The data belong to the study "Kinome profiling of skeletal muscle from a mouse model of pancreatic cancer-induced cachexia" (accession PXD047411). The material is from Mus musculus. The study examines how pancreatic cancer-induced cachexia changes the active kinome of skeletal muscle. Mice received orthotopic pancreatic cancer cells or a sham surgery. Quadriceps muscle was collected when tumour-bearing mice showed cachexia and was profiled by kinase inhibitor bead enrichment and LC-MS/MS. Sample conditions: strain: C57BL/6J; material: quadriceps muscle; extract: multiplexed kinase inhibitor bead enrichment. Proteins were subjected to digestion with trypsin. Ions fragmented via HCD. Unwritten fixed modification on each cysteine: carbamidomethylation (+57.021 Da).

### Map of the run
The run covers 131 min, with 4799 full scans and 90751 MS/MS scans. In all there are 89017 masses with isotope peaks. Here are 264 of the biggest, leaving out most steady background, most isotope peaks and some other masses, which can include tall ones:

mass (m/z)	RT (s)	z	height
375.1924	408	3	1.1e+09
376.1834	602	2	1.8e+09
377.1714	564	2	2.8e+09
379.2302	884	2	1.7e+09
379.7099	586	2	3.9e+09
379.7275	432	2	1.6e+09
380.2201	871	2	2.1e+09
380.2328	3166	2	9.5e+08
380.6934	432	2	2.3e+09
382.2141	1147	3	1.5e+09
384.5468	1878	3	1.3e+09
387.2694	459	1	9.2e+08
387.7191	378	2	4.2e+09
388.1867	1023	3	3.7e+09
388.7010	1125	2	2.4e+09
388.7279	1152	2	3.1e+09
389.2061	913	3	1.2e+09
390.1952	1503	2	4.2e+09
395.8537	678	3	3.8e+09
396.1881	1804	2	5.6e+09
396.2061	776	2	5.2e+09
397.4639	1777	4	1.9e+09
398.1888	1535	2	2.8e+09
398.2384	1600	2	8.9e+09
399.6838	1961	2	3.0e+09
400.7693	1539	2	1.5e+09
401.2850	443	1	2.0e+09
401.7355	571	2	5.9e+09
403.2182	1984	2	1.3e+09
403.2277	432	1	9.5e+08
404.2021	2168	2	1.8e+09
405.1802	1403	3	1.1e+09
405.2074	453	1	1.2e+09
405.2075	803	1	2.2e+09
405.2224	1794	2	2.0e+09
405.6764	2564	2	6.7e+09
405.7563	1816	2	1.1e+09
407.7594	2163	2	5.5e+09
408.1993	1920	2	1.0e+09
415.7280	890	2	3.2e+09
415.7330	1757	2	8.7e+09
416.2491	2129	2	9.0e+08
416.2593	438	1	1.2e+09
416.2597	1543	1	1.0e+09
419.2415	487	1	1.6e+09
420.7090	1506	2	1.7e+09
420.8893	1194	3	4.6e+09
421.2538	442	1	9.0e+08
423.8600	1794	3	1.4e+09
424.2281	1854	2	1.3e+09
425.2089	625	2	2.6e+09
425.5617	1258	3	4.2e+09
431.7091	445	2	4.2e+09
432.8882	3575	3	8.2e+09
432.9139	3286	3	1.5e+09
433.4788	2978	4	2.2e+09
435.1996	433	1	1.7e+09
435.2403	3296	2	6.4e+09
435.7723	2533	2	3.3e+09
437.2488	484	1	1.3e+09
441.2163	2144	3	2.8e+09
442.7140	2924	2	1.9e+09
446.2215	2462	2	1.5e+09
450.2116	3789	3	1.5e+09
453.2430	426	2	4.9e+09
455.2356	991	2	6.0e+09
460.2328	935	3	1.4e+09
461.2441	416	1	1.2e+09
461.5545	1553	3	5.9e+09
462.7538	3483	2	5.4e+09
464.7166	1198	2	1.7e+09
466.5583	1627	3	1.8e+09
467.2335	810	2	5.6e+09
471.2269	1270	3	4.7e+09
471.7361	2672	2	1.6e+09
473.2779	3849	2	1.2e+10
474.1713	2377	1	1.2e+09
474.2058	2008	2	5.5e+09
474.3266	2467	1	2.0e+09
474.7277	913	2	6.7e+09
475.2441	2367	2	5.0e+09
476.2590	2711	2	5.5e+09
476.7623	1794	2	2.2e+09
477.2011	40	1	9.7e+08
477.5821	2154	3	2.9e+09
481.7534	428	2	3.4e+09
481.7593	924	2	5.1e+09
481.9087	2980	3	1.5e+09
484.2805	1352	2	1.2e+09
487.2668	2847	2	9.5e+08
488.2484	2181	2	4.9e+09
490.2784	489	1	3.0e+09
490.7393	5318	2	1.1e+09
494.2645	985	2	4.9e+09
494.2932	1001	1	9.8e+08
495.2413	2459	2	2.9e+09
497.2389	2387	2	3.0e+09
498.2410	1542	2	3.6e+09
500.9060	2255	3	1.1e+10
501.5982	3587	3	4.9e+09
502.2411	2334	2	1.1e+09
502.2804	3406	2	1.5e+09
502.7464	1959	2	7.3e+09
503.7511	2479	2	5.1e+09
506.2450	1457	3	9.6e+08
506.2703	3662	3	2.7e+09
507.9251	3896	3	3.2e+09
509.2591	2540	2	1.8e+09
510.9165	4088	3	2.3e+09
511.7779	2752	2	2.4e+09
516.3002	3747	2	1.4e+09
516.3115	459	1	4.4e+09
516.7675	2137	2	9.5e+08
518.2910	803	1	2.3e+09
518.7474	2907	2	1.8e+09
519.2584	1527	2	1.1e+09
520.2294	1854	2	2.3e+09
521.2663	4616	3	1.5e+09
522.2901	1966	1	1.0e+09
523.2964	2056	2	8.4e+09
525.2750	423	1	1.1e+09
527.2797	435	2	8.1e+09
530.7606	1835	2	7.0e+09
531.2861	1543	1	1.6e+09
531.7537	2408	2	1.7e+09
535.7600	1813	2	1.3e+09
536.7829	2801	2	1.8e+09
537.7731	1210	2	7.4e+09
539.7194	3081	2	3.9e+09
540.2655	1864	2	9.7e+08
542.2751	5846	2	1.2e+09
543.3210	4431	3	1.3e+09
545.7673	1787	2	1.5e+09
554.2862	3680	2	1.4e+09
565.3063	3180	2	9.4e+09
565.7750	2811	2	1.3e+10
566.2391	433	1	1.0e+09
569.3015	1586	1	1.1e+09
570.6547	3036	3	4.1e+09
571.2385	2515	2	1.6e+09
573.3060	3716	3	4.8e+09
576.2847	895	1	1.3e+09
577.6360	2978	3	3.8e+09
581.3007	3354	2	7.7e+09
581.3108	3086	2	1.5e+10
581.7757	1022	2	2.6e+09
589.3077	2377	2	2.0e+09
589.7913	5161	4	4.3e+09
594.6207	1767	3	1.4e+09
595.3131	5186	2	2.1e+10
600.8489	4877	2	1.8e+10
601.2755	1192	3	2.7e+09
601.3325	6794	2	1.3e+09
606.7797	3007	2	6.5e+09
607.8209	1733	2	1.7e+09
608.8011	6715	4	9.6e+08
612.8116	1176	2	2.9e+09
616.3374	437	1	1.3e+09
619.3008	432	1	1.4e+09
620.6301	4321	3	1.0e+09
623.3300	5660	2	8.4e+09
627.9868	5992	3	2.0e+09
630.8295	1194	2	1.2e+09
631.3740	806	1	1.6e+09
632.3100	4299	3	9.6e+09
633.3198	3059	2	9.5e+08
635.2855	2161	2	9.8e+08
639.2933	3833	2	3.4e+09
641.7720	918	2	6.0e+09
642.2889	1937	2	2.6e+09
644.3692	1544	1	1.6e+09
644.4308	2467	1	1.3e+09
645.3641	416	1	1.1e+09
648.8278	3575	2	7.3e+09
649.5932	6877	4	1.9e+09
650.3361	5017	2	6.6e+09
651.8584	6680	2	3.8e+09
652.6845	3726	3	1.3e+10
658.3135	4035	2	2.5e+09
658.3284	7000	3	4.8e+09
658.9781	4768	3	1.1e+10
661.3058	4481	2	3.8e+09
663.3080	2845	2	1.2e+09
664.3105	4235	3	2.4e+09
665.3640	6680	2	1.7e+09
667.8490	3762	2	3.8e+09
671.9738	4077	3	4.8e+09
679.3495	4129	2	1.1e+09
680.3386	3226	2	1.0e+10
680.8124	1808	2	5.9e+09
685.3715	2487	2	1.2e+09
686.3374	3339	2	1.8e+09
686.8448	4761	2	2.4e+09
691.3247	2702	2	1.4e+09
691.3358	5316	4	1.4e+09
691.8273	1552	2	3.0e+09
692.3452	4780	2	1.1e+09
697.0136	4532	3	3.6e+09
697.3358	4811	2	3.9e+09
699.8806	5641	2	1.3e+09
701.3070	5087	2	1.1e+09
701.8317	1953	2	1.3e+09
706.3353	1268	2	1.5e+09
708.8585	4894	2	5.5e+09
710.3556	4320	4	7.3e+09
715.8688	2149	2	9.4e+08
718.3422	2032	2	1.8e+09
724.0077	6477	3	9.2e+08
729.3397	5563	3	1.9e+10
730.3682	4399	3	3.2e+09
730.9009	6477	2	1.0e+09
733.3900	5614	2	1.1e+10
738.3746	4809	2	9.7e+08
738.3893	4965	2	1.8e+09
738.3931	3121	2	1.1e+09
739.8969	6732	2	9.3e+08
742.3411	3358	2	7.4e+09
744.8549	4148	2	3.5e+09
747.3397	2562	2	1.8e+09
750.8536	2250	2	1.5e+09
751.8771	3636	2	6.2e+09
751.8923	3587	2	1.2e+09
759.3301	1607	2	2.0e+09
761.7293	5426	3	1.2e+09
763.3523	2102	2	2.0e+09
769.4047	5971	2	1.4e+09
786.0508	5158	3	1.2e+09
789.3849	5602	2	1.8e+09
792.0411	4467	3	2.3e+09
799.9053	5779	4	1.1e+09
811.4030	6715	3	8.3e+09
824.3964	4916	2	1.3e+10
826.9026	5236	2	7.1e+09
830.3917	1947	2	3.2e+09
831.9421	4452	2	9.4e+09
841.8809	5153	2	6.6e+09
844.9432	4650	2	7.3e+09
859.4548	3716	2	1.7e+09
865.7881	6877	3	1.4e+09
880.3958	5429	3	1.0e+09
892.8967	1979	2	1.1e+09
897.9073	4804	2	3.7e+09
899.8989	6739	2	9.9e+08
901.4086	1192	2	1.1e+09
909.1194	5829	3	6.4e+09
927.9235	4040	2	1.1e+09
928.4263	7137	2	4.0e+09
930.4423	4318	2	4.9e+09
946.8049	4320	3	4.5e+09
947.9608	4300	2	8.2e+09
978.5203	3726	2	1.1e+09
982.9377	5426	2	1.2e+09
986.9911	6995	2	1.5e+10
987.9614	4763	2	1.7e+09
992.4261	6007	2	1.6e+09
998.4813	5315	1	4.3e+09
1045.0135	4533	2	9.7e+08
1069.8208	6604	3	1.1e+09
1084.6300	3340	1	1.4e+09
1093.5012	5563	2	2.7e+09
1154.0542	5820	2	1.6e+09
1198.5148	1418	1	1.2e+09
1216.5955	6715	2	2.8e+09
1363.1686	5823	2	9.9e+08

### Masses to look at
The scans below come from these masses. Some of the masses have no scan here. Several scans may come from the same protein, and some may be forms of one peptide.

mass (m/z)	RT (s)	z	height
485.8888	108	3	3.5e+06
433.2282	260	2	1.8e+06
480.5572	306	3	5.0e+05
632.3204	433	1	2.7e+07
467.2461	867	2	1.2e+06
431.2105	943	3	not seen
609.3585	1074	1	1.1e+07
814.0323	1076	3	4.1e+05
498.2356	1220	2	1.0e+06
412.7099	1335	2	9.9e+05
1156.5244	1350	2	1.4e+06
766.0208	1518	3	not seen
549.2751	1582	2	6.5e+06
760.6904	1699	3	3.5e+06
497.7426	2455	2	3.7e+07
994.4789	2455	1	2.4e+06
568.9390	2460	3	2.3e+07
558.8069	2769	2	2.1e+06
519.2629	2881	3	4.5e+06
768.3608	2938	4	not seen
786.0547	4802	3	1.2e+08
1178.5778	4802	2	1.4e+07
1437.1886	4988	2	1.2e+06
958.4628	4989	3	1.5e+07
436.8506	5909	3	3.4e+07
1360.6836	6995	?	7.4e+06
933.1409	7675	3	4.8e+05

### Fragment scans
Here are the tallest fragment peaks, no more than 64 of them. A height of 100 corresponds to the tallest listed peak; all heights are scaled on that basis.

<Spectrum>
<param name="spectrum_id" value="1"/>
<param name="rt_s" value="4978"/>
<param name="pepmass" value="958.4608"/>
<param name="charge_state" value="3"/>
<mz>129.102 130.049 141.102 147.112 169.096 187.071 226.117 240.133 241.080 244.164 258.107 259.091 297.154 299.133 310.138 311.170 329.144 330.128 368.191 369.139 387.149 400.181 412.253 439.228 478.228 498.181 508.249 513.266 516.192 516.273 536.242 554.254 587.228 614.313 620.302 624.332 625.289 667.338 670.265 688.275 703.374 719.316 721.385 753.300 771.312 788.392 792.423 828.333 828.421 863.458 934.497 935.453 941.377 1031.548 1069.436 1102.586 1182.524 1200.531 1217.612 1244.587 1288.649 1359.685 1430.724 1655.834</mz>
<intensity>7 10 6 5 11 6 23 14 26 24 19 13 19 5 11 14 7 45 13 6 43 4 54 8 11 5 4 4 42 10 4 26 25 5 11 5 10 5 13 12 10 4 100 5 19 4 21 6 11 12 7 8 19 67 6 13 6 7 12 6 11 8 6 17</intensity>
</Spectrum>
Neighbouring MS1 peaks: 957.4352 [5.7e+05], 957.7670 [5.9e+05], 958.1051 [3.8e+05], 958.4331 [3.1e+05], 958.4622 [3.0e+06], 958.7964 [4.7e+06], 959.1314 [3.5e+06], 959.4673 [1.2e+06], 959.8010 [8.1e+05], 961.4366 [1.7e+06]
Peak identities: 147.112 is y1 +K, 244.164 is y2 +P, 412.253 is y4 +PA, 624.332 is y6 +PD, 721.385 is y7 +P, 792.423 is y8 +A, 863.458 is y9 +A, 934.497 is y10 +A, 1031.548 is y11 +P, 516.273 is y11^2, 1102.586 is y12 +A, 1217.612 is y13 +D, 1288.649 is y14 +A, 1359.685 is y15 +A, 1430.724 is y16 +A, 1655.834 is y18 +PQ, 828.421 is y18^2, 130.049 is b1 +(ac)-S, 259.091 is b2 +E, 330.128 is b3 +A, 387.149 is b4 +G, 516.192 is b5 +E, 587.228 is b6 +A, 688.275 is b7 +T, 129.102 is y1-H2O, 703.374 is y7-H2O, 241.080 is b2-H2O, 369.139 is b4-H2O, 498.181 is b5-H2O, 670.265 is b7-H2O, 771.312 is b8-H2O, 828.333 is b9-H2O, 1200.531 is b13-H2O, 141.102 is int. AP-CO, 169.096 is int. AP, 187.071 is int. GE, 226.117 is int. PQ, 240.133 is int. APA, 258.107 is int. EAG, 297.154 is int. PQA, 310.138 is int. PPD, 311.170 is int. APAA, 329.144 is int. AGEA, 368.191 is int. PQAA, 439.228 is int. PQAAA, 478.228 is int. PPDPA, 554.254 is int. PQAAAD
Best candidate: (ac)-SEAGEATTGGTTLPQAAADAPAAAPPDPAPK, probability 99%
From: Y-box-binding protein 3 (Ybx3, Q9JKB3)

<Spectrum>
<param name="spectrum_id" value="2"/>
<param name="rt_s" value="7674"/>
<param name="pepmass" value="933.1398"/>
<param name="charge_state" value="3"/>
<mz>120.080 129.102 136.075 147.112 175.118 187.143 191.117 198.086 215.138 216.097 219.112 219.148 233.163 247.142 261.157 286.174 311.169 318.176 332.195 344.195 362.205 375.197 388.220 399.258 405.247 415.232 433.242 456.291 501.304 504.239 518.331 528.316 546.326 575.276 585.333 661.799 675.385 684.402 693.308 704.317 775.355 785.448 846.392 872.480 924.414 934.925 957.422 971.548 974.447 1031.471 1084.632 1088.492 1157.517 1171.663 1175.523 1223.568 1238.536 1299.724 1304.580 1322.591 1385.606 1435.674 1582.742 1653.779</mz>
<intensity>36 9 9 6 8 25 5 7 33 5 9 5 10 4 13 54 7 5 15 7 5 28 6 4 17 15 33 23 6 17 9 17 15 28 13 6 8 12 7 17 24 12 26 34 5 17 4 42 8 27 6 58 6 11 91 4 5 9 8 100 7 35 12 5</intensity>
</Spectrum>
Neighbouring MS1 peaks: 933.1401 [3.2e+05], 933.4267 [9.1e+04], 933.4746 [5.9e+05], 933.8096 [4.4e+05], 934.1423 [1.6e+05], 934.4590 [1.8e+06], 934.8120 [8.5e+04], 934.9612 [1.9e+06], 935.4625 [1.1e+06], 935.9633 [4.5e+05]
Peak identities: 175.118 is y1 +R, 456.291 is y4 +PAL, 585.333 is y5 +E, 684.402 is y6 +V, 785.448 is y7 +T, 872.480 is y8 +S, 971.548 is y9 +V, 1084.632 is y10 +I, 1171.663 is y11 +S, 1299.724 is y12 +Q, 247.142 is b2 +VF, 375.197 is b3 +Q, 924.414 is b8, 1238.536 is b11 +AEN, 1385.606 is b12 +F, 219.148 is a2, 120.080 is immonium F, 136.075 is immonium Y
Best candidate: VFQSNANYAENFIQSIVSTVEPALR, probability 99%
From: Phosphoglucomutase-1 (Pgm1, Q9D0F9)

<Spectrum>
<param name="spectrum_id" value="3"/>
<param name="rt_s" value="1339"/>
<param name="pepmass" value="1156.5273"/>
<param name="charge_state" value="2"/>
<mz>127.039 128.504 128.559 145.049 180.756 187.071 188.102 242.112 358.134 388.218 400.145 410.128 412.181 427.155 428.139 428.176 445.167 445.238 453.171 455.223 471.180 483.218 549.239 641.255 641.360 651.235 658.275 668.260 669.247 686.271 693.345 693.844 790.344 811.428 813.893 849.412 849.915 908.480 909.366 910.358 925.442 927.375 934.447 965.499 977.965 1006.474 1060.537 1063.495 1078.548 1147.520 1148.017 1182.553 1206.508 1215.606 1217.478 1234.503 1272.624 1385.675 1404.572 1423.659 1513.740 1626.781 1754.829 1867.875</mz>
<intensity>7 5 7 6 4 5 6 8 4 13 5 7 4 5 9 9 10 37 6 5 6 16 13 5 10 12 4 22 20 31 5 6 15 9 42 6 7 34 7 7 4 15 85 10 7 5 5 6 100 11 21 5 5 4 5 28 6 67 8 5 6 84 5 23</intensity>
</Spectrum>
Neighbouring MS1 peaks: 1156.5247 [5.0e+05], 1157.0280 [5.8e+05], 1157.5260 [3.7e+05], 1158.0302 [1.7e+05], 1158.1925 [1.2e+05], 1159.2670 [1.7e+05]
Peak identities: 388.218 is y4, 445.238 is y5 +G, 641.360 is y7 +PV, 811.428 is y9 +P(ox)G, 908.480 is y10 +P, 965.499 is y11 +G, 1078.548 is y12 +P(ox), 1215.606 is y13 +H, 1272.624 is y14 +G, 1385.675 is y15 +P(ox), 693.345 is y15^2, 1513.740 is y17 +GA, 1626.781 is y18 +P(ox), 813.893 is y18^2, 849.412 is y19^2 +A, 1754.829 is y20 +G, 1867.875 is y21 +P(ox), 934.447 is y21^2, 977.965 is y22^2 +S, 1006.474 is y23^2 +G, 1063.495 is y24^2 +N, 187.071 is b2 +GE, 358.134 is b4 +NG, 445.167 is b5 +S, 686.271 is b8 +P(ox)GA, 927.375 is b11 +P(ox)GA, 1234.503 is b14 +P(ox)GH, 1404.572 is b16 +P(ox)G, 1060.537 is y12-H2O, 925.442 is y21-H2O^2, 427.155 is b5-H2O, 428.139 is b5-NH3, 668.260 is b8-H2O, 669.247 is b8-NH3, 909.366 is b11-H2O, 910.358 is b11-NH3, 1217.478 is b14-NH3, 658.275 is a8, 1206.508 is a14, 1147.520 is prec-H2O^2, 1148.017 is prec-NH3^2, 242.112 is int. P(ox)GA, 412.181 is int. P(ox)GAP(ox)G, 483.218 is int. P(ox)GAP(ox)GA, 549.239 is int. P(ox)GAP(ox)GH, 693.844 is y15^2 13C, 849.915 is y19^2 13C
Best candidate: GENGSP(ox)GAP(ox)GAP(ox)GHP(ox)GPP(ox)GPVGPSGK, probability 75%
From: Collagen alpha-1(III) chain (Col3a1, P08121), if the peptide is right

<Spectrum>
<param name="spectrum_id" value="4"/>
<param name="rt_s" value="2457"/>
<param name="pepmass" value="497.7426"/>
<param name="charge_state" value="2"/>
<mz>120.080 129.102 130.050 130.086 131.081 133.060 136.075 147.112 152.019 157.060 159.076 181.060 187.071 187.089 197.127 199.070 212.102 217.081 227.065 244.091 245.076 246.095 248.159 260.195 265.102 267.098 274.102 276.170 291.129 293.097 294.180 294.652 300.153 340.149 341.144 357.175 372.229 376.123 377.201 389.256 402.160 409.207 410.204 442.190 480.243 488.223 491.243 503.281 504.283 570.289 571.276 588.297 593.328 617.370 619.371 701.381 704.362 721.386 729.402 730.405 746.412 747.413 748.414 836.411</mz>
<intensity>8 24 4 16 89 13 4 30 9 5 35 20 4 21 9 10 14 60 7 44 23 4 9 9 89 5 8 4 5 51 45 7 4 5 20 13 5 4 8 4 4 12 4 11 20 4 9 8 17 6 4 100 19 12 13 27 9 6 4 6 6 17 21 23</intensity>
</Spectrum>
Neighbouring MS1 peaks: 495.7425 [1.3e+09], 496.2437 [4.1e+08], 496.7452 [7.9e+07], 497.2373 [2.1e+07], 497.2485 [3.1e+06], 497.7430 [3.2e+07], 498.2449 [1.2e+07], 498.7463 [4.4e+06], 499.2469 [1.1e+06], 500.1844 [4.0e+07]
Peak identities: 147.112 is y1 +K, 294.180 is y2 +F, 409.207 is y3 +D, 480.243 is y4 +A, 593.328 is y5 +I, 721.386 is y6 +Q, 836.411 is y7 +D, 159.076 is b2 +SA, 274.102 is b3 +D, 402.160 is b4 +Q, 129.102 is y1-H2O, 130.086 is y1-NH3, 276.170 is y2-H2O, 704.362 is y6-NH3, 131.081 is a2, 300.153 is int. IAD, 357.175 is int. DQI, 120.080 is immonium F
Best candidate: SADQIADFK, probability 99%
From: Isoform MLC3 of Myosin light chain 1/3, skeletal muscle isoform (Myl1, P05977-2) (or a close relative)

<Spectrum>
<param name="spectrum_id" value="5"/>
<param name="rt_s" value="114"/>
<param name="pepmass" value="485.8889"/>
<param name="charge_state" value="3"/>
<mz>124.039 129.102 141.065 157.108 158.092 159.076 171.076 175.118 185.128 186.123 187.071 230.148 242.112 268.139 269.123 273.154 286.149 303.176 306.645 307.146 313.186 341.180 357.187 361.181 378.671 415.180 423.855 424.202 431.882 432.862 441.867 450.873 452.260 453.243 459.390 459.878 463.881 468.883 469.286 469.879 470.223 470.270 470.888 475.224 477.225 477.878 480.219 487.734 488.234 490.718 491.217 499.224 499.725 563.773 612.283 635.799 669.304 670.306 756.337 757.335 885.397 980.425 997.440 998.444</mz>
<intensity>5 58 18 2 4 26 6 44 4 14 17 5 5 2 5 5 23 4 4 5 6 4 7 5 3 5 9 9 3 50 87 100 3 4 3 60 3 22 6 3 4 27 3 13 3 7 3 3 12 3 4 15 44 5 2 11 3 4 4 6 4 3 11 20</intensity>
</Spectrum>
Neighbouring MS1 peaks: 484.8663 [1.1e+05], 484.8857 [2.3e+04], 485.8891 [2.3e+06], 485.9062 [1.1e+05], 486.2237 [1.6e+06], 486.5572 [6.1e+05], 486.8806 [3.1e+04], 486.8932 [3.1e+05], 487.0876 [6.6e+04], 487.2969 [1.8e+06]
Peak identities: 175.118 is y1 +R, 361.181 is y3 +GE, 475.224 is y4 +N, 612.283 is y5 +H, 306.645 is y5^2, 669.304 is y6 +G, 756.337 is y7 +S, 378.671 is y7^2, 997.440 is y10 +P(ox)GA, 499.224 is y10^2, 187.071 is b2 +GE, 491.217 is b11^2, 157.108 is y1-H2O, 158.092 is y1-NH3, 286.149 is y2-H2O, 159.076 is a2, 242.112 is int. P(ox)GA, 273.154 is int. SGK
Best candidate: GESGKP(ox)GASGHNGER, probability 70%
From: Collagen alpha-1(III) chain (Col3a1, P08121), if the peptide is right

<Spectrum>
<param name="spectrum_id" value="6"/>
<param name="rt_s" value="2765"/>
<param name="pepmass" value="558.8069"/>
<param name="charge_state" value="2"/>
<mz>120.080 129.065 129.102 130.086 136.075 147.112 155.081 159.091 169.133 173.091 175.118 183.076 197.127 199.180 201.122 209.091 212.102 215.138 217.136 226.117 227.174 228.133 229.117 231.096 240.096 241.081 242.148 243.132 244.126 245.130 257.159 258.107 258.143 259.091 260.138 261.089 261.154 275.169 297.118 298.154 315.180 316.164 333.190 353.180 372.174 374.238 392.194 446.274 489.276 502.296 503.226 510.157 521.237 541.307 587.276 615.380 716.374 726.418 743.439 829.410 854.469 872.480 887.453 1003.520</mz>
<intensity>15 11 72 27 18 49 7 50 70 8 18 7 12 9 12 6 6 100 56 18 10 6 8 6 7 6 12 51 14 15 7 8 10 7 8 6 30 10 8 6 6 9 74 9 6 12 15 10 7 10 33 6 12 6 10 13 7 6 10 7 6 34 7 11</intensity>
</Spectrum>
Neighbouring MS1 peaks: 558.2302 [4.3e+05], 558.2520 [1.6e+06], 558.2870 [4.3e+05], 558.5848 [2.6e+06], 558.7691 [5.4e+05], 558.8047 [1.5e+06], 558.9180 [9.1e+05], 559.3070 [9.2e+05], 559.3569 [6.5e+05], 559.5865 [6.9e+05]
Peak identities: 147.112 is y1 +K, 275.169 is y2 +Q, 374.238 is y3 +V, 502.296 is y4 +Q, 615.380 is y5 +L, 743.439 is y6 +Q, 872.480 is y7 +E, 1003.520 is y8 +M, 245.130 is b2 +LM, 129.102 is y1-H2O, 130.086 is y1-NH3, 257.159 is y2-H2O, 258.143 is y2-NH3, 726.418 is y6-NH3, 854.469 is y7-H2O, 217.136 is a2
Best candidate: LMEQLQVQK, probability 99%
From: Protein phosphatase 1 regulatory subunit 3A (Ppp1r3a, Q99MR9)

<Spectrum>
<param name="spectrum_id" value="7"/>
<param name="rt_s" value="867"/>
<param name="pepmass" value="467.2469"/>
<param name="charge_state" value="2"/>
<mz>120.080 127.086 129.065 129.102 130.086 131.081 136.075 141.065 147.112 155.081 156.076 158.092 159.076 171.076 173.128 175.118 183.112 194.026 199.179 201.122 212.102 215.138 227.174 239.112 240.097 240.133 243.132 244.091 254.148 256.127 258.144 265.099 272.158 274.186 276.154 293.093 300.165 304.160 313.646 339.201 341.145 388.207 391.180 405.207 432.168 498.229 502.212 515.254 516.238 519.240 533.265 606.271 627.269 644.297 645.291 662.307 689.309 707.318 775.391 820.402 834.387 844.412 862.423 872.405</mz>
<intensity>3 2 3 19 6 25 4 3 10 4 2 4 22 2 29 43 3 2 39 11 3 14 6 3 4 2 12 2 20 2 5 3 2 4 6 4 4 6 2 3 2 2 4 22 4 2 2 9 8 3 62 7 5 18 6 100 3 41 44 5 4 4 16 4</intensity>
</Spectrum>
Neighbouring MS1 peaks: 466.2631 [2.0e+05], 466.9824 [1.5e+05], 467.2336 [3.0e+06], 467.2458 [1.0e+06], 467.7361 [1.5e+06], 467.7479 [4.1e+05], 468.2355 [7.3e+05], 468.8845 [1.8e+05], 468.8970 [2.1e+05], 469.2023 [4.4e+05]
Peak identities: 147.112 is y1 +K, 276.154 is y2 +E, 391.180 is y3 +D, 519.240 is y4 +Q, 606.271 is y5 +S, 707.318 is y6 +T, 820.402 is y7 +I, 227.174 is b2 +LI, 129.102 is y1-H2O, 130.086 is y1-NH3, 258.144 is y2-H2O, 502.212 is y4-NH3, 689.309 is y6-H2O, 199.179 is a2
Best candidate: LITSQDEK, probability 99%
From: Protein phosphatase 1 regulatory subunit 3A (Ppp1r3a, Q99MR9)
Probably co-isolated: ASLEQTER [z=2] - 159.076 is b2, 175.118 is y1, 272.158 is b3, 304.160 is y2, 405.207 is y3, 533.265 is y4, 662.307 is y5, 775.391 is y6, 862.423 is y7

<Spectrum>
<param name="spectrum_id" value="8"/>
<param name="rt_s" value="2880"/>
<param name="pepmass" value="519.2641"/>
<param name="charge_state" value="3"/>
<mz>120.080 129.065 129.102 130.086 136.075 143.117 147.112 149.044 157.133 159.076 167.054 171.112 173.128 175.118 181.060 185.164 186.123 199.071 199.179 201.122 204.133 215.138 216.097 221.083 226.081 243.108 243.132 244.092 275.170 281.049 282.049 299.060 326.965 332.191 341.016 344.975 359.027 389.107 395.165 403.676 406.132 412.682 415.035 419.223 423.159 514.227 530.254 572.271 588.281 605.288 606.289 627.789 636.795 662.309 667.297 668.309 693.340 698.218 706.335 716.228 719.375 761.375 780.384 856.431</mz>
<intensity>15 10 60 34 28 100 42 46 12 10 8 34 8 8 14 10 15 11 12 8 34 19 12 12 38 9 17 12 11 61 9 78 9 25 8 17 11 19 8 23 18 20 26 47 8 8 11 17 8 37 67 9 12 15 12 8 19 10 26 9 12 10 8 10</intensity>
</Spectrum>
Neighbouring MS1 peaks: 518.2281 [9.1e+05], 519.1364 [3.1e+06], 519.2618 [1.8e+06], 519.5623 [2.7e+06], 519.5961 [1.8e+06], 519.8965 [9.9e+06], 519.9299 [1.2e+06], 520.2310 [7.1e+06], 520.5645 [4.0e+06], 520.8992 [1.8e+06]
Peak identities: 147.112 is y1 +K, 606.289 is y6, 719.375 is y7 +L, 856.431 is y8 +H, 572.271 is y11^2 +SAE, 636.795 is y12^2 +E, 693.340 is y13^2 +L, 171.112 is b2 +AV, 129.102 is y1-H2O, 130.086 is y1-NH3, 588.281 is y6-H2O, 627.789 is y12-H2O^2, 143.117 is a2
Best candidate: AVLESAEHLPGSSMK, probability 99%
From: Protein phosphatase 1 regulatory subunit 3A (Ppp1r3a, Q99MR9)

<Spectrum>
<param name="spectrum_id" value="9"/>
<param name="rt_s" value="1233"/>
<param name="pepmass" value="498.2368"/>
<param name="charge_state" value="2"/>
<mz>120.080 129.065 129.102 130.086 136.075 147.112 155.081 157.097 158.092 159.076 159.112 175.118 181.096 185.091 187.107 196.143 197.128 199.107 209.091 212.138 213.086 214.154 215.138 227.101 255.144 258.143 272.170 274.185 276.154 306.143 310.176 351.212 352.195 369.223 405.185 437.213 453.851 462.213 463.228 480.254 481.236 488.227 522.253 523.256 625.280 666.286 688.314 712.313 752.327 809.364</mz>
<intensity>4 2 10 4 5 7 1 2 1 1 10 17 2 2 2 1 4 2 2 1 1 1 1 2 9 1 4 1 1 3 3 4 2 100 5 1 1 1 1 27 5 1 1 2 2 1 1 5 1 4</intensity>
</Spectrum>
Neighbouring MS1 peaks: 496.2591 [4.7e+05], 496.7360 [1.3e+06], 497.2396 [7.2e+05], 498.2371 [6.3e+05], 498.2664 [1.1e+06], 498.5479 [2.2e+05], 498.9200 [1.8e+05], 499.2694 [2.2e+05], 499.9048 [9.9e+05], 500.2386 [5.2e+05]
Peak identities: 147.112 is y1 +K, 276.154 is y2 +E, 462.213 is y4 +GE, 625.280 is y5 +Y, 712.313 is y6 +S, 809.364 is y7 +P, 405.185 is y7^2, 187.107 is b2 +SV, 129.102 is y1-H2O, 130.086 is y1-NH3, 258.143 is y2-H2O, 159.112 is a2, 136.075 is immonium Y
Best candidate: SVPSYGEEK, probability 99%
From: Protein phosphatase 1 regulatory subunit 3A (Ppp1r3a, Q99MR9)

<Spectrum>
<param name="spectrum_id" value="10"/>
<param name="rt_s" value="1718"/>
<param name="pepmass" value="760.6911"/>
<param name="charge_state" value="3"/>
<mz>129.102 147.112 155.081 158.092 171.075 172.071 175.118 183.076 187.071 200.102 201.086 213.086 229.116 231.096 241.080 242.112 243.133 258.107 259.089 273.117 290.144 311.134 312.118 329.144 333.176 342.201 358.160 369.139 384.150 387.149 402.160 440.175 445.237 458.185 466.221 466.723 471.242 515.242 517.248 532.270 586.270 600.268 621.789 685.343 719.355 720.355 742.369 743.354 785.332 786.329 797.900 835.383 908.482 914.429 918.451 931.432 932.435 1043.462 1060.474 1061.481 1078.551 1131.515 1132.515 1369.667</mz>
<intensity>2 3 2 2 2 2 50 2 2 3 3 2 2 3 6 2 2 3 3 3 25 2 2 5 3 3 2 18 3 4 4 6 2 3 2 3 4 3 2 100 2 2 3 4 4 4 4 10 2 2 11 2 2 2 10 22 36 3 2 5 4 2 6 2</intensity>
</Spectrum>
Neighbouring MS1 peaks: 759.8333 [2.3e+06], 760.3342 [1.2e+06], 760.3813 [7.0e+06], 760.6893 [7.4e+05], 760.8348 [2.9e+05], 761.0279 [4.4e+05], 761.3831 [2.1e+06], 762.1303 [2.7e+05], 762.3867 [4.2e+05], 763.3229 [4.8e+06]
Peak identities: 147.112 is y1 +K, 445.237 is y5, 908.482 is y10, 1078.551 is y12 +P(ox)G, 685.343 is y15^2 +PGH, 797.900 is y18^2 +PGA, 918.451 is y21^2 +P(ox)GA, 187.071 is b2 +GE, 129.102 is y1-H2O, 273.117 is a3
Best candidate: GENGSP(ox)GAPGAPGHP(ox)GPP(ox)GPVGPSGK, probability 35%
From: Collagen alpha-1(III) chain (Col3a1, P08121), if the peptide is right

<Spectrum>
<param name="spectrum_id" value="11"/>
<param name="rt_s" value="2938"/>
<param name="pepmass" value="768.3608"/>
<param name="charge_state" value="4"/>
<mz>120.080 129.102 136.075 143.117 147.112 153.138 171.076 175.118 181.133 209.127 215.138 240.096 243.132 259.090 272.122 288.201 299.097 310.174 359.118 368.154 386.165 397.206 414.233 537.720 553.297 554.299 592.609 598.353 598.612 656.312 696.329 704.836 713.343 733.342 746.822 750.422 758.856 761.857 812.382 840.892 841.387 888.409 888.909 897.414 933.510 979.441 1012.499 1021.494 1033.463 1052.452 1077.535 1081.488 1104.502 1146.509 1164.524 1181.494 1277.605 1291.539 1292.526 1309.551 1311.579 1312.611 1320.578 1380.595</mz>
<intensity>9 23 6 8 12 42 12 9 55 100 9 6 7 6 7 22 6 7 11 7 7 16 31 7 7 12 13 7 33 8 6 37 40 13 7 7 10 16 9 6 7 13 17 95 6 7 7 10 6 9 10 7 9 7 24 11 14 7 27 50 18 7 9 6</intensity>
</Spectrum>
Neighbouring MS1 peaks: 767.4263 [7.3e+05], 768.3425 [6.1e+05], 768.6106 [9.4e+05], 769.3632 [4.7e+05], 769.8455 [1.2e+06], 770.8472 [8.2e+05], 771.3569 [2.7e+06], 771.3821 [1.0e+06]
Peak identities: 147.112 is y1 +K, 414.233 is y4 +P(ox)GP, 713.343 is y7 +P(ox)GE, 1012.499 is y10 +NGK, 656.312 is y13^2 +P(ox)GE, 704.836 is y14^2 +P, 733.342 is y15^2 +G, 761.857 is y16^2 +G, 812.382 is y17^2 +T, 840.892 is y18^2 +G, 897.414 is y19^2 +P(ox), 598.612 is y19^3, 979.441 is b11, 1164.524 is b13 +QG, 1277.605 is b14 +I, 129.102 is y1-H2O, 397.206 is y4-NH3, 888.409 is y19-H2O^2, 888.909 is y19-NH3^2, 299.097 is b4-H2O, 1146.509 is b13-H2O, 1320.578 is b29-NH3^2, 171.076 is int. P(ox)G, 272.122 is int. P(ox)GT, 386.165 is int. P(ox)GTGG, 841.387 is y18^2 13C
Best candidate: GDSGPP(ox)GPQGLQGIP(ox)GTGGPP(ox)GENGKP(ox)GEP(ox)GPK, probability 30%
From: Collagen alpha-1(III) chain (Col3a1, P08121), if the peptide is right

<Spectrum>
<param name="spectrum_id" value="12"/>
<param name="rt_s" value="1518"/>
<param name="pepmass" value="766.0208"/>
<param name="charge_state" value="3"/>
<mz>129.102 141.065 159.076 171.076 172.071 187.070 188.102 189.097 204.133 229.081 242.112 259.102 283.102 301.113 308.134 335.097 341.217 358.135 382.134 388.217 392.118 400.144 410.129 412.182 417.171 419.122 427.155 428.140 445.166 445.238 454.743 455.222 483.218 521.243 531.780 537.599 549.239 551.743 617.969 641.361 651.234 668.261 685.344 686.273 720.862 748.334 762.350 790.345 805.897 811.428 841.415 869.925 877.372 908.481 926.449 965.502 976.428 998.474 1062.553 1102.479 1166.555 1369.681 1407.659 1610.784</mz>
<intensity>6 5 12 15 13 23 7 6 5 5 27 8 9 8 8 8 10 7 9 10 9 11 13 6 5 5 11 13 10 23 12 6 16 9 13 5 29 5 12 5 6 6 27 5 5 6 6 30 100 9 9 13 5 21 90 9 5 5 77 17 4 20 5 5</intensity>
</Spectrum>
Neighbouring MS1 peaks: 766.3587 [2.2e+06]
Peak identities: 204.133 is y2 +GK, 388.217 is y4 +PS, 445.238 is y5 +G, 641.361 is y7 +PV, 811.428 is y9 +P(ox)G, 908.481 is y10 +P, 454.743 is y10^2, 965.502 is y11 +G, 1062.553 is y12 +P, 531.780 is y12^2, 1369.681 is y15 +P(ox)GH, 685.344 is y15^2, 720.862 is y16^2 +A, 1610.784 is y18 +P(ox)G, 805.897 is y18^2, 841.415 is y19^2 +A, 869.925 is y20^2 +G, 926.449 is y21^2 +P(ox), 998.474 is y23^2 +GS, 187.070 is b2 +GE, 301.113 is b3 +N, 358.135 is b4 +G, 445.166 is b5 +S, 686.273 is b8 +P(ox)GA, 129.102 is y1-H2O, 283.102 is b3-H2O, 427.155 is b5-H2O, 428.140 is b5-NH3, 668.261 is b8-H2O, 159.076 is a2, 417.171 is a5, 171.076 is int. P(ox)G, 172.071 is int. NG, 242.112 is int. P(ox)GA, 259.102 is int. NGS, 308.134 is int. P(ox)GH, 412.182 is int. P(ox)GAP(ox)G, 483.218 is int. P(ox)GAP(ox)GA, 549.239 is int. P(ox)GAP(ox)GH
Best candidate: GENGSP(ox)GAP(ox)GAP(ox)GHPGPP(ox)GPVGPSGK, probability 75%
From: Collagen alpha-1(III) chain (Col3a1, P08121), if the peptide is right

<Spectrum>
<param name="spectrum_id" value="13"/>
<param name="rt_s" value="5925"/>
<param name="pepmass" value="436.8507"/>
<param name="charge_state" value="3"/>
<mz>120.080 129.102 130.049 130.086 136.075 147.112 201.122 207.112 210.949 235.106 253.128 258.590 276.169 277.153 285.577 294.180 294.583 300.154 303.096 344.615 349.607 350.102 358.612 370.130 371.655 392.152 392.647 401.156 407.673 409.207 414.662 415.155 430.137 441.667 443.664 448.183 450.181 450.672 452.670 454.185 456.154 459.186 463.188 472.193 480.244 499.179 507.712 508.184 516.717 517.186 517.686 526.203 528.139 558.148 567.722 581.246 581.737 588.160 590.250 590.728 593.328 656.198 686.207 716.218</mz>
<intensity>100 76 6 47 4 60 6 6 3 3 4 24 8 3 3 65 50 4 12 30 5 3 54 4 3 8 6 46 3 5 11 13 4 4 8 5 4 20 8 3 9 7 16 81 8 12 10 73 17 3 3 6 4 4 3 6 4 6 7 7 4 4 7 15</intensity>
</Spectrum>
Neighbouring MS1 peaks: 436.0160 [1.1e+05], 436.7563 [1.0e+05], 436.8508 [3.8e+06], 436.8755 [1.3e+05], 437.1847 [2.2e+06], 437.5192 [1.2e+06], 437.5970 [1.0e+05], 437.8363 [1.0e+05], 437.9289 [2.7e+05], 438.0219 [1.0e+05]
Against scan 4, the neutral mass is about 314.06 Da heavier. Shared peaks include scan 4's y1, y2, y3, y4 and y5.
Peak identities: 147.112 is y1 +K, 294.180 is y2 +F, 409.207 is y3 +D, 480.244 is y4 +A, 593.328 is y5 +I, 235.106 is b2 +SF, 129.102 is y1-H2O, 130.086 is y1-NH3, 276.169 is y2-H2O, 277.153 is y2-NH3, 207.112 is a2, 300.154 is int. IAD, 120.080 is immonium F
Best candidate: SFS(ph)ADQIADFK, probability 75%; or S(ph)FSADQIADFK, probability 20%
From: Isoform MLC3 of Myosin light chain 1/3, skeletal muscle isoform (Myl1, P05977-2) (or a close relative)

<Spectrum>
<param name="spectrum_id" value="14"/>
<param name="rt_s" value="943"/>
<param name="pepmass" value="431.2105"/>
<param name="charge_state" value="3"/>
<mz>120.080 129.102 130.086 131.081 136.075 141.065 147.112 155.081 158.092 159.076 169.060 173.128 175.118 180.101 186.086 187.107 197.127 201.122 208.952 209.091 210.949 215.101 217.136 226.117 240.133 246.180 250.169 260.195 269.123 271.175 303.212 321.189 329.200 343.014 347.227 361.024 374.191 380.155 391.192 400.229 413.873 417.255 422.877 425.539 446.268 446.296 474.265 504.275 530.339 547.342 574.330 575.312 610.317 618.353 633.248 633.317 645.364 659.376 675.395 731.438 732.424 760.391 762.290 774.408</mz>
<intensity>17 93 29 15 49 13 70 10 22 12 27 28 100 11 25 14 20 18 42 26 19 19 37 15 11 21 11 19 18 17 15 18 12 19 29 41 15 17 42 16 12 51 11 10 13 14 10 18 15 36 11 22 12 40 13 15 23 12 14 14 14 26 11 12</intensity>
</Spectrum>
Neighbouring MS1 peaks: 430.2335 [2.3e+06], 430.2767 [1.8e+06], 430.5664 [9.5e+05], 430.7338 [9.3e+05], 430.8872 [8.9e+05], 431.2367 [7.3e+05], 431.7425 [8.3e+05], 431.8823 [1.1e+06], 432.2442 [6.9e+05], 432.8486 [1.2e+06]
Peak identities: 147.112 is y1 +K, 131.081 is y2^2 +N, 446.268 is y4 +GK, 645.364 is y6 +QA, 774.408 is y7 +E, 129.102 is y1-H2O, 130.086 is y1-NH3, 425.539 is prec-NH3^3
Best candidate: MKEEEQAGKNK, probability 65%
From: RWD domain-containing protein 1 (Rwdd1, Q9CQK7), if the peptide is right

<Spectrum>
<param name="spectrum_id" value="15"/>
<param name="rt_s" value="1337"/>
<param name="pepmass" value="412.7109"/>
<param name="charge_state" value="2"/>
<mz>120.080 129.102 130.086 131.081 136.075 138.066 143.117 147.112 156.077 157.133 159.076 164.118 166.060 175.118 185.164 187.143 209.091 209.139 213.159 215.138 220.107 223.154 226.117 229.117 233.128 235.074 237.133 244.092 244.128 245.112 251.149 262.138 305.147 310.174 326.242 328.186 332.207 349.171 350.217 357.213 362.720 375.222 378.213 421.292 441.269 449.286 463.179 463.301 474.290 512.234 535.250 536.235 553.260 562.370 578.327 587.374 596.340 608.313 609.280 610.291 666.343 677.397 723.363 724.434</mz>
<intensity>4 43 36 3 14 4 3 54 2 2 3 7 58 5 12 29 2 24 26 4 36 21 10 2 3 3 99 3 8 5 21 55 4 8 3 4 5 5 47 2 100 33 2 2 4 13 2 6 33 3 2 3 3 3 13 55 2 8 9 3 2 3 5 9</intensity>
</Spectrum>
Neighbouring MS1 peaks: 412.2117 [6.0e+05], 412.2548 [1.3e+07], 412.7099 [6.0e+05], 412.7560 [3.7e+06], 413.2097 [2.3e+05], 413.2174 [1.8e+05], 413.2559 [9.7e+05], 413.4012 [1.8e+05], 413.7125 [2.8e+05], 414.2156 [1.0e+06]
Peak identities: 147.112 is y1 +K, 310.174 is y2 +Y, 553.260 is y4 +QD, 666.343 is y5 +I, 723.363 is y6 +G, 159.076 is b2 +TG, 129.102 is y1-H2O, 130.086 is y1-NH3, 535.250 is y4-H2O, 536.235 is y4-NH3, 131.081 is a2, 136.075 is immonium Y
Best candidate: TGIQDYK, probability 90%
From: Protein phosphatase 1 regulatory subunit 3A (Ppp1r3a, Q99MR9)
Probably co-isolated: VHIVIDK [z=2] - 237.133 is b2, 262.138 is y2, 350.217 is b3, 375.222 is y3, 449.286 is b4, 474.290 is y4, 562.370 is b5, 587.374 is y5, 677.397 is b6, 724.434 is y6

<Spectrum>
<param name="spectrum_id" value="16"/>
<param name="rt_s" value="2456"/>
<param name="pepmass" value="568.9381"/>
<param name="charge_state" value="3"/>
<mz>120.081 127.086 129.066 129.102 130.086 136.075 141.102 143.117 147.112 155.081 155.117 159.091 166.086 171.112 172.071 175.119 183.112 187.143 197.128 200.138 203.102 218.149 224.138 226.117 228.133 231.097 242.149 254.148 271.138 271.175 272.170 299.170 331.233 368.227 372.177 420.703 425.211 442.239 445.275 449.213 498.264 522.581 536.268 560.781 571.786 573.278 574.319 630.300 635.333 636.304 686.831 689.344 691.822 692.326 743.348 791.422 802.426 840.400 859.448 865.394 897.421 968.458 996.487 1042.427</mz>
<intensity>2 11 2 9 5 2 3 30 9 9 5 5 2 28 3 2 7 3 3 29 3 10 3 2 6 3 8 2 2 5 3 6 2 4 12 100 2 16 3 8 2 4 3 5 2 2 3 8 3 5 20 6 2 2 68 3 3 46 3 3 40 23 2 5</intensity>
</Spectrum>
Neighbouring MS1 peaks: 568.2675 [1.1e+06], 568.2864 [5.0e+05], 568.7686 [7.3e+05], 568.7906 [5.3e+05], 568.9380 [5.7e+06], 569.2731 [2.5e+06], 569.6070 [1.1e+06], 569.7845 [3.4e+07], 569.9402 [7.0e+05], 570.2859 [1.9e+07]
Peak identities: nothing assigned
Best candidate: no reliable match

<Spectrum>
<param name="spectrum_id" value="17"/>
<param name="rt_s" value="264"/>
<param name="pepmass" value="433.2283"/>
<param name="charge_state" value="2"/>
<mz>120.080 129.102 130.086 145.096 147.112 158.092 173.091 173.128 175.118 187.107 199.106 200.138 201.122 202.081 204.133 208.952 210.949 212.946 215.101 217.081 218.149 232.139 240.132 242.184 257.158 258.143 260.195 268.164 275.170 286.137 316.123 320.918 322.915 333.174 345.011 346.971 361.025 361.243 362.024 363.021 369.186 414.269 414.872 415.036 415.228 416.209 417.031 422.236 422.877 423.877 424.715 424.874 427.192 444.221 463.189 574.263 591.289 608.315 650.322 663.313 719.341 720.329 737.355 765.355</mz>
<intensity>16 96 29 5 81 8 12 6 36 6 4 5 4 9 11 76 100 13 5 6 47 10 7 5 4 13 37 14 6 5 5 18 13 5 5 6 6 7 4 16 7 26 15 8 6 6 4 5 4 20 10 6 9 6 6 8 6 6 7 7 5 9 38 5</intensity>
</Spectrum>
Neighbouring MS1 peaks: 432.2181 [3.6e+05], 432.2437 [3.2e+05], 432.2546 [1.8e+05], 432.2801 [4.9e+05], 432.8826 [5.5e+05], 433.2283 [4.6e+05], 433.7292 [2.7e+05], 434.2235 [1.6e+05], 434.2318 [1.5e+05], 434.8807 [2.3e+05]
Peak identities: 147.112 is y1 +K, 275.170 is y2 +Q, 422.236 is y3 +F, 650.322 is y5 +MP, 737.355 is y6 +S, 369.186 is y6^2, 444.221 is b4, 591.289 is b5 +F, 719.341 is b6 +Q, 129.102 is y1-H2O, 130.086 is y1-NH3, 257.158 is y2-H2O, 258.143 is y2-NH3, 720.329 is y6-NH3, 199.106 is b2-NH3, 427.192 is b4-NH3, 574.263 is b5-NH3, 424.715 is prec-NH3^2, 120.080 is immonium F
Best candidate: KSMPFQK, probability 90%
From: Galectin-4 (Lgals4, Q8K419) (or a close relative)

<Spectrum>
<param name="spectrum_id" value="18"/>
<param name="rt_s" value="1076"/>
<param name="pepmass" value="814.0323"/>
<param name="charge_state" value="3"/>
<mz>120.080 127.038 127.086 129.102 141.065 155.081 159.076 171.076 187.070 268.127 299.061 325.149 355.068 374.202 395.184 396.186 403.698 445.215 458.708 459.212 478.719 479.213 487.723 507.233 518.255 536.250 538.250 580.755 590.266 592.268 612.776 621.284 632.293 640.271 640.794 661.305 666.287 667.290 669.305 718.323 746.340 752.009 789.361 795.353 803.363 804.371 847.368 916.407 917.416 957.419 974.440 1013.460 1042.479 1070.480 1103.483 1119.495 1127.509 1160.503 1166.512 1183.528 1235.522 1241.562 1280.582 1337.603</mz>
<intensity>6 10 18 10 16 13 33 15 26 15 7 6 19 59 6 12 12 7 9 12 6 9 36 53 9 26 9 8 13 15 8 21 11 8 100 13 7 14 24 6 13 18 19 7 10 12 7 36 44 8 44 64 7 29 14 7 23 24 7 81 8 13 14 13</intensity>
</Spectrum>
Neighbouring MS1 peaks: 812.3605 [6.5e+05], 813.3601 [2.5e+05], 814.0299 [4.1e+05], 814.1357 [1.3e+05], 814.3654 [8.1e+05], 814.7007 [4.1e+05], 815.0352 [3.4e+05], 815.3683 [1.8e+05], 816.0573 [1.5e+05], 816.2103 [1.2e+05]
Peak identities: 374.202 is y4, 518.255 is y6 +GS, 632.293 is y7 +N, 746.340 is y8 +N, 803.363 is y9 +G, 916.407 is y10 +P(ox), 458.708 is y10^2, 1013.460 is y11 +P, 507.233 is y11^2, 1070.480 is y12 +G, 1183.528 is y13 +P(ox), 592.268 is y13^2, 1280.582 is y14 +P, 640.794 is y14^2, 1337.603 is y15 +G, 669.305 is y15^2, 1042.479 is y23^2, 1127.509 is y25^2 +P(ox)G, 752.009 is y25^3, 187.070 is b2 +GE, 847.368 is b9, 1103.483 is b12 +GAQ, 1160.503 is b13 +G, 580.755 is b13^2, 129.102 is y1-H2O, 1166.512 is y13-NH3, 957.419 is b11-H2O, 479.213 is b11-H2O^2, 159.076 is a2, 127.086 is int. GP-CO, 155.081 is int. GP, 171.076 is int. P(ox)G, 268.127 is int. P(ox)GP, 325.149 is int. GPP(ox)G, 396.186 is int. P(ox)GPQ, 590.266 is int. P(ox)GPQGH
Best candidate: GEP(ox)GPQGHAGAQGPP(ox)GPP(ox)GNNGSP(ox)GGK, probability 70%
From: Collagen alpha-1(III) chain (Col3a1, P08121), if the peptide is right

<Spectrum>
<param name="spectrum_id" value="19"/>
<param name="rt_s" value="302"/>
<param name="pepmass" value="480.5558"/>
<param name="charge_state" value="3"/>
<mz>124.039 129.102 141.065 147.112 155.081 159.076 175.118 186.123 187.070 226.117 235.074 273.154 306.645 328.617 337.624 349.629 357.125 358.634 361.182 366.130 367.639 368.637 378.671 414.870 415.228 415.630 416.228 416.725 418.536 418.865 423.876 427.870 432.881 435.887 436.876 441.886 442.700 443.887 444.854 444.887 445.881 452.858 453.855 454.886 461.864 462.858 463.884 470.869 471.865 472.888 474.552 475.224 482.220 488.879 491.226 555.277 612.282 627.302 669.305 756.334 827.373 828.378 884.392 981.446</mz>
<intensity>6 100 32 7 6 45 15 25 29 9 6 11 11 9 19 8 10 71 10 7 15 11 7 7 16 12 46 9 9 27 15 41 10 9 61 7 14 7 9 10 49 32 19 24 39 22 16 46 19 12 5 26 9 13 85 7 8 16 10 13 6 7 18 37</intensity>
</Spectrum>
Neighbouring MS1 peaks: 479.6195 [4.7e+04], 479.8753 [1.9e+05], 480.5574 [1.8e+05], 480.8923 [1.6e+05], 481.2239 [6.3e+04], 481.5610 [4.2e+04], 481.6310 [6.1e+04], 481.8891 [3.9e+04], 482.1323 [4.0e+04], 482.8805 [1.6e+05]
Peak identities: 175.118 is y1 +R, 361.182 is y3 +GE, 475.224 is y4 +N, 612.282 is y5 +H, 306.645 is y5^2, 669.305 is y6 +G, 756.334 is y7 +S, 378.671 is y7^2, 827.373 is y8 +A, 884.392 is y9 +G, 442.700 is y9^2, 981.446 is y10 +P, 491.226 is y10^2, 555.277 is y11^2 +K, 627.302 is y13^2 +SG, 418.536 is y13^3, 187.070 is b2 +GE, 828.378 is b10, 482.220 is y10-H2O^2, 159.076 is a2, 474.552 is prec-H2O^3, 226.117 is int. PGA, 273.154 is int. SGK
Best candidate: GESGKPGASGHNGER, probability 99%
From: Collagen alpha-1(III) chain (Col3a1, P08121)

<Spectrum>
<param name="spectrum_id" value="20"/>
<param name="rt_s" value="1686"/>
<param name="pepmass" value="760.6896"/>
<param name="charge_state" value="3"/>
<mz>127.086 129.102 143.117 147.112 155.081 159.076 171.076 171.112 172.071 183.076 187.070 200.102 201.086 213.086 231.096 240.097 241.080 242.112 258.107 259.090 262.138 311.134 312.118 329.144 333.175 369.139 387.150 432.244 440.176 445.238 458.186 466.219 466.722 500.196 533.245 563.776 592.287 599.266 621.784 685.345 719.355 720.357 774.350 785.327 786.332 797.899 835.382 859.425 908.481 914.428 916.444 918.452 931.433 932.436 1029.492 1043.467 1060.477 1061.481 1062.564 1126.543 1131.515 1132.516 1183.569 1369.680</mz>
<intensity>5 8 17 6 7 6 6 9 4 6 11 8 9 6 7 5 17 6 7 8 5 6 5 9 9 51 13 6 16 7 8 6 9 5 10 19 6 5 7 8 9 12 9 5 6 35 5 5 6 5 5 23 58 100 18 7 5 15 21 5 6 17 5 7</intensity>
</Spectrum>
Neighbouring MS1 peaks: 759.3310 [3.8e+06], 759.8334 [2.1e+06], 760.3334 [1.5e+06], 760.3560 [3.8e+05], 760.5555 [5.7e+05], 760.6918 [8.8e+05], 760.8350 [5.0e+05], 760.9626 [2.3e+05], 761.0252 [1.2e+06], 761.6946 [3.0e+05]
Peak identities: 147.112 is y1 +K, 445.238 is y5, 908.481 is y10, 1062.564 is y12 +PG, 1369.680 is y15 +P(ox)GH, 685.345 is y15^2, 797.899 is y18^2 +PGA, 918.452 is y21^2 +P(ox)GA, 187.070 is b2 +GE, 129.102 is y1-H2O, 159.076 is a2
Best candidate: GENGSP(ox)GAPGAP(ox)GHPGPP(ox)GPVGPSGK, probability 30%
From: Collagen alpha-1(III) chain (Col3a1, P08121), if the peptide is right

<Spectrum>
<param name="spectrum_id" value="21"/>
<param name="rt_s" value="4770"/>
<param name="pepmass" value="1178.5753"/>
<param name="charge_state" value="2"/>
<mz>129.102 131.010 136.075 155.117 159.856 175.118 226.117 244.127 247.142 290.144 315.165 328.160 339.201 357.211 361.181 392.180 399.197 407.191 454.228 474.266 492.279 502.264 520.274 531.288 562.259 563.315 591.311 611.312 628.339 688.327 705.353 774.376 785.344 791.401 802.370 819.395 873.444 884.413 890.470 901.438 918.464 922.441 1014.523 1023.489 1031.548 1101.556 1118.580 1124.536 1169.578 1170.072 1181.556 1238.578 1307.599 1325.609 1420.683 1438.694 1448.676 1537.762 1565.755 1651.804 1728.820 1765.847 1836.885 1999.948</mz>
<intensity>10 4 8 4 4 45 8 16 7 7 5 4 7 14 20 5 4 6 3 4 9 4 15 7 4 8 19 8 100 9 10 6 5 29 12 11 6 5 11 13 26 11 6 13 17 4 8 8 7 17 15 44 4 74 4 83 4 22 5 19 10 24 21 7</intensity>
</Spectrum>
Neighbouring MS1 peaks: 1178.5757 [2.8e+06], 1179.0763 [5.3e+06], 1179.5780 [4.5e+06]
Peak identities: 175.118 is y1 +R, 290.144 is y2 +D, 361.181 is y3 +A, 474.266 is y4 +I, 531.288 is y5 +G, 628.339 is y6 +P, 791.401 is y7 +Y, 922.441 is y8 +M, 1023.489 is y9 +T, 1124.536 is y10 +T, 1181.556 is y11 +G, 1238.578 is y12 +G, 1325.609 is y13 +S, 1438.694 is y14 +L, 1537.762 is y15 +V, 1651.804 is y16 +N, 1765.847 is y17 +N, 1836.885 is y18 +A, 1999.948 is y19 +Y, 244.127 is b2 +KD, 357.211 is b3 +L, 520.274 is b4 +Y, 591.311 is b5 +A, 705.353 is b6 +N, 819.395 is b7 +N, 918.464 is b8 +V, 1031.548 is b9 +L, 1118.580 is b10 +S, 1565.755 is b15, 1728.820 is b16 +Y, 611.312 is y6-NH3, 774.376 is y7-NH3, 1307.599 is y13-H2O, 1420.683 is y14-H2O, 226.117 is b2-H2O, 339.201 is b3-H2O, 502.264 is b4-H2O, 688.327 is b6-NH3, 802.370 is b7-NH3, 901.438 is b8-NH3, 1014.523 is b9-NH3, 1101.556 is b10-NH3, 492.279 is a4, 563.315 is a5, 890.470 is a8, 1169.578 is prec-H2O^2, 1170.072 is prec-NH3^2, 315.165 is int. LSGG, 328.160 is int. NNV, 392.180 is int. DLY, 399.197 is int. ANNV, 454.228 is int. PGIAD, 136.075 is immonium Y
Best candidate: KDLYANNVLSGGTTMYPGIADR, probability 99%
From: Actin, alpha cardiac muscle 1 (Actc1, P68033) (or a close relative)

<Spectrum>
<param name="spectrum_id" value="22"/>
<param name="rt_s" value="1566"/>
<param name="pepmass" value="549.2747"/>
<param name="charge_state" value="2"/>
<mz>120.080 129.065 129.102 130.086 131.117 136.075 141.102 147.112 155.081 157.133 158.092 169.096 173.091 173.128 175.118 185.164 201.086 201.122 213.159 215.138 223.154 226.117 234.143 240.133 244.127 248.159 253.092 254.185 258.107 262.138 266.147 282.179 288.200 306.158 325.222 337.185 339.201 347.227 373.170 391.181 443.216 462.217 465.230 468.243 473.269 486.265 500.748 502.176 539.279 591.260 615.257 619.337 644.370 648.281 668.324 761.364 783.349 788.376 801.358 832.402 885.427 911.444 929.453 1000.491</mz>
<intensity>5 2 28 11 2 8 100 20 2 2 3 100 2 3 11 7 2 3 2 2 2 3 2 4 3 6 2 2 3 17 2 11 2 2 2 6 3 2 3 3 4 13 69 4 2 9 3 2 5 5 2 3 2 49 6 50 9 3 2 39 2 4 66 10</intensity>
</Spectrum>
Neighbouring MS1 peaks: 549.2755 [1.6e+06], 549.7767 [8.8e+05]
Peak identities: 147.112 is y1 +K, 262.138 is y2 +D, 391.181 is y3 +E, 462.217 is y4 +A, 591.260 is y5 +E, 648.281 is y6 +G, 761.364 is y7 +I, 832.402 is y8 +A, 929.453 is y9 +P, 465.230 is y9^2, 1000.491 is y10 +A, 500.748 is y10^2, 169.096 is b2 +PA, 266.147 is b3 +P, 337.185 is b4 +A, 129.102 is y1-H2O, 130.086 is y1-NH3, 244.127 is y2-H2O, 373.170 is y3-H2O, 911.444 is y9-H2O, 141.102 is a2, 173.091 is int. EA-CO, 201.086 is int. EA, 240.133 is int. APA, 258.107 is int. GEA, 282.179 is int. PAI, 339.201 is int. PAIG, 468.243 is int. PAIGE, 539.279 is int. PAIGEA
Best candidate: PAPAIGEAEDK, probability 99%
From: Y-box-binding protein 3 (Ybx3, Q9JKB3)

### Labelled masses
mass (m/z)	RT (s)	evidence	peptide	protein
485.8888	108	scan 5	GESGKP(ox)GASGHNGER (uncertain)	Col3a1, if the peptide is right
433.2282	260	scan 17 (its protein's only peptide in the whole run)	KSMPFQK	Lgals4 (or a close relative) (rests on one peptide)
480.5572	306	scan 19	GESGKPGASGHNGER	Col3a1
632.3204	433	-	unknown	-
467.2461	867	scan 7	LITSQDEK	Ppp1r3a
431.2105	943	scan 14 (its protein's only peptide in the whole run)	MKEEEQAGKNK (uncertain)	Rwdd1, if the peptide is right (rests on one peptide)
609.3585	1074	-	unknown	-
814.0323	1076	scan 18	GEP(ox)GPQGHAGAQGPP(ox)GPP(ox)GNNGSP(ox)GGK (uncertain)	Col3a1, if the peptide is right
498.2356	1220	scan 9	SVPSYGEEK	Ppp1r3a
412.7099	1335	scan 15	TGIQDYK	Ppp1r3a
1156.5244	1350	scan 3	GENGSP(ox)GAP(ox)GAP(ox)GHP(ox)GPP(ox)GPVGPSGK (uncertain)	Col3a1, if the peptide is right
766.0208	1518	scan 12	GENGSP(ox)GAP(ox)GAP(ox)GHPGPP(ox)GPVGPSGK (uncertain)	Col3a1, if the peptide is right
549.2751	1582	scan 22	PAPAIGEAEDK	Ybx3
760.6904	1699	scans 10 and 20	GENGSP(ox)GAPGAPGHP(ox)GPP(ox)GPVGPSGK (only a guess)	Col3a1, if the peptide is right
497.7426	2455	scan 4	SADQIADFK	Myl1 (or a close relative)
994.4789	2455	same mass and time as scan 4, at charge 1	SADQIADFK	Myl1 (or a close relative)
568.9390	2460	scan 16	unknown	-
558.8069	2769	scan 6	LMEQLQVQK	Ppp1r3a
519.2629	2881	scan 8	AVLESAEHLPGSSMK	Ppp1r3a
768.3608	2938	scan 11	GDSGPP(ox)GPQGLQGIP(ox)GTGGPP(ox)GENGKP(ox)GEP(ox)GPK (only a guess)	Col3a1, if the peptide is right
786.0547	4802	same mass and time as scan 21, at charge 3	KDLYANNVLSGGTTMYPGIADR	Actc1 (or a close relative)
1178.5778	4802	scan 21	KDLYANNVLSGGTTMYPGIADR	Actc1 (or a close relative)
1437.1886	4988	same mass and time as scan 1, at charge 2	(ac)-SEAGEATTGGTTLPQAAADAPAAAPPDPAPK	Ybx3
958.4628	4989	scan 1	(ac)-SEAGEATTGGTTLPQAAADAPAAAPPDPAPK	Ybx3
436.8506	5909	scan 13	SFS(ph)ADQIADFK (site uncertain)	Myl1 (or a close relative)
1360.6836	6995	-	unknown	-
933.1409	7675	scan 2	VFQSNANYAENFIQSIVSTVEPALR	Pgm1

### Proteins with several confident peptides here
- Scans 1 and 22: 2 peptides of Y-box-binding protein 3 (Ybx3, Q9JKB3). These scans cover residues 2-32 and 290-300 of its 361 residues.
- Scans 4 and 13: 2 peptides of Isoform MLC3 of Myosin light chain 1/3, skeletal muscle isoform (Myl1, P05977-2). These scans cover residues 2-12 of its 150 residues. Each could also come from a close relative.
- Scans 6, 7, 8, 9 and 15: 5 peptides of Protein phosphatase 1 regulatory subunit 3A (Ppp1r3a, Q99MR9). These scans cover residues 121-144, 329-336, 470-476 and 900-908 of its 1089 residues.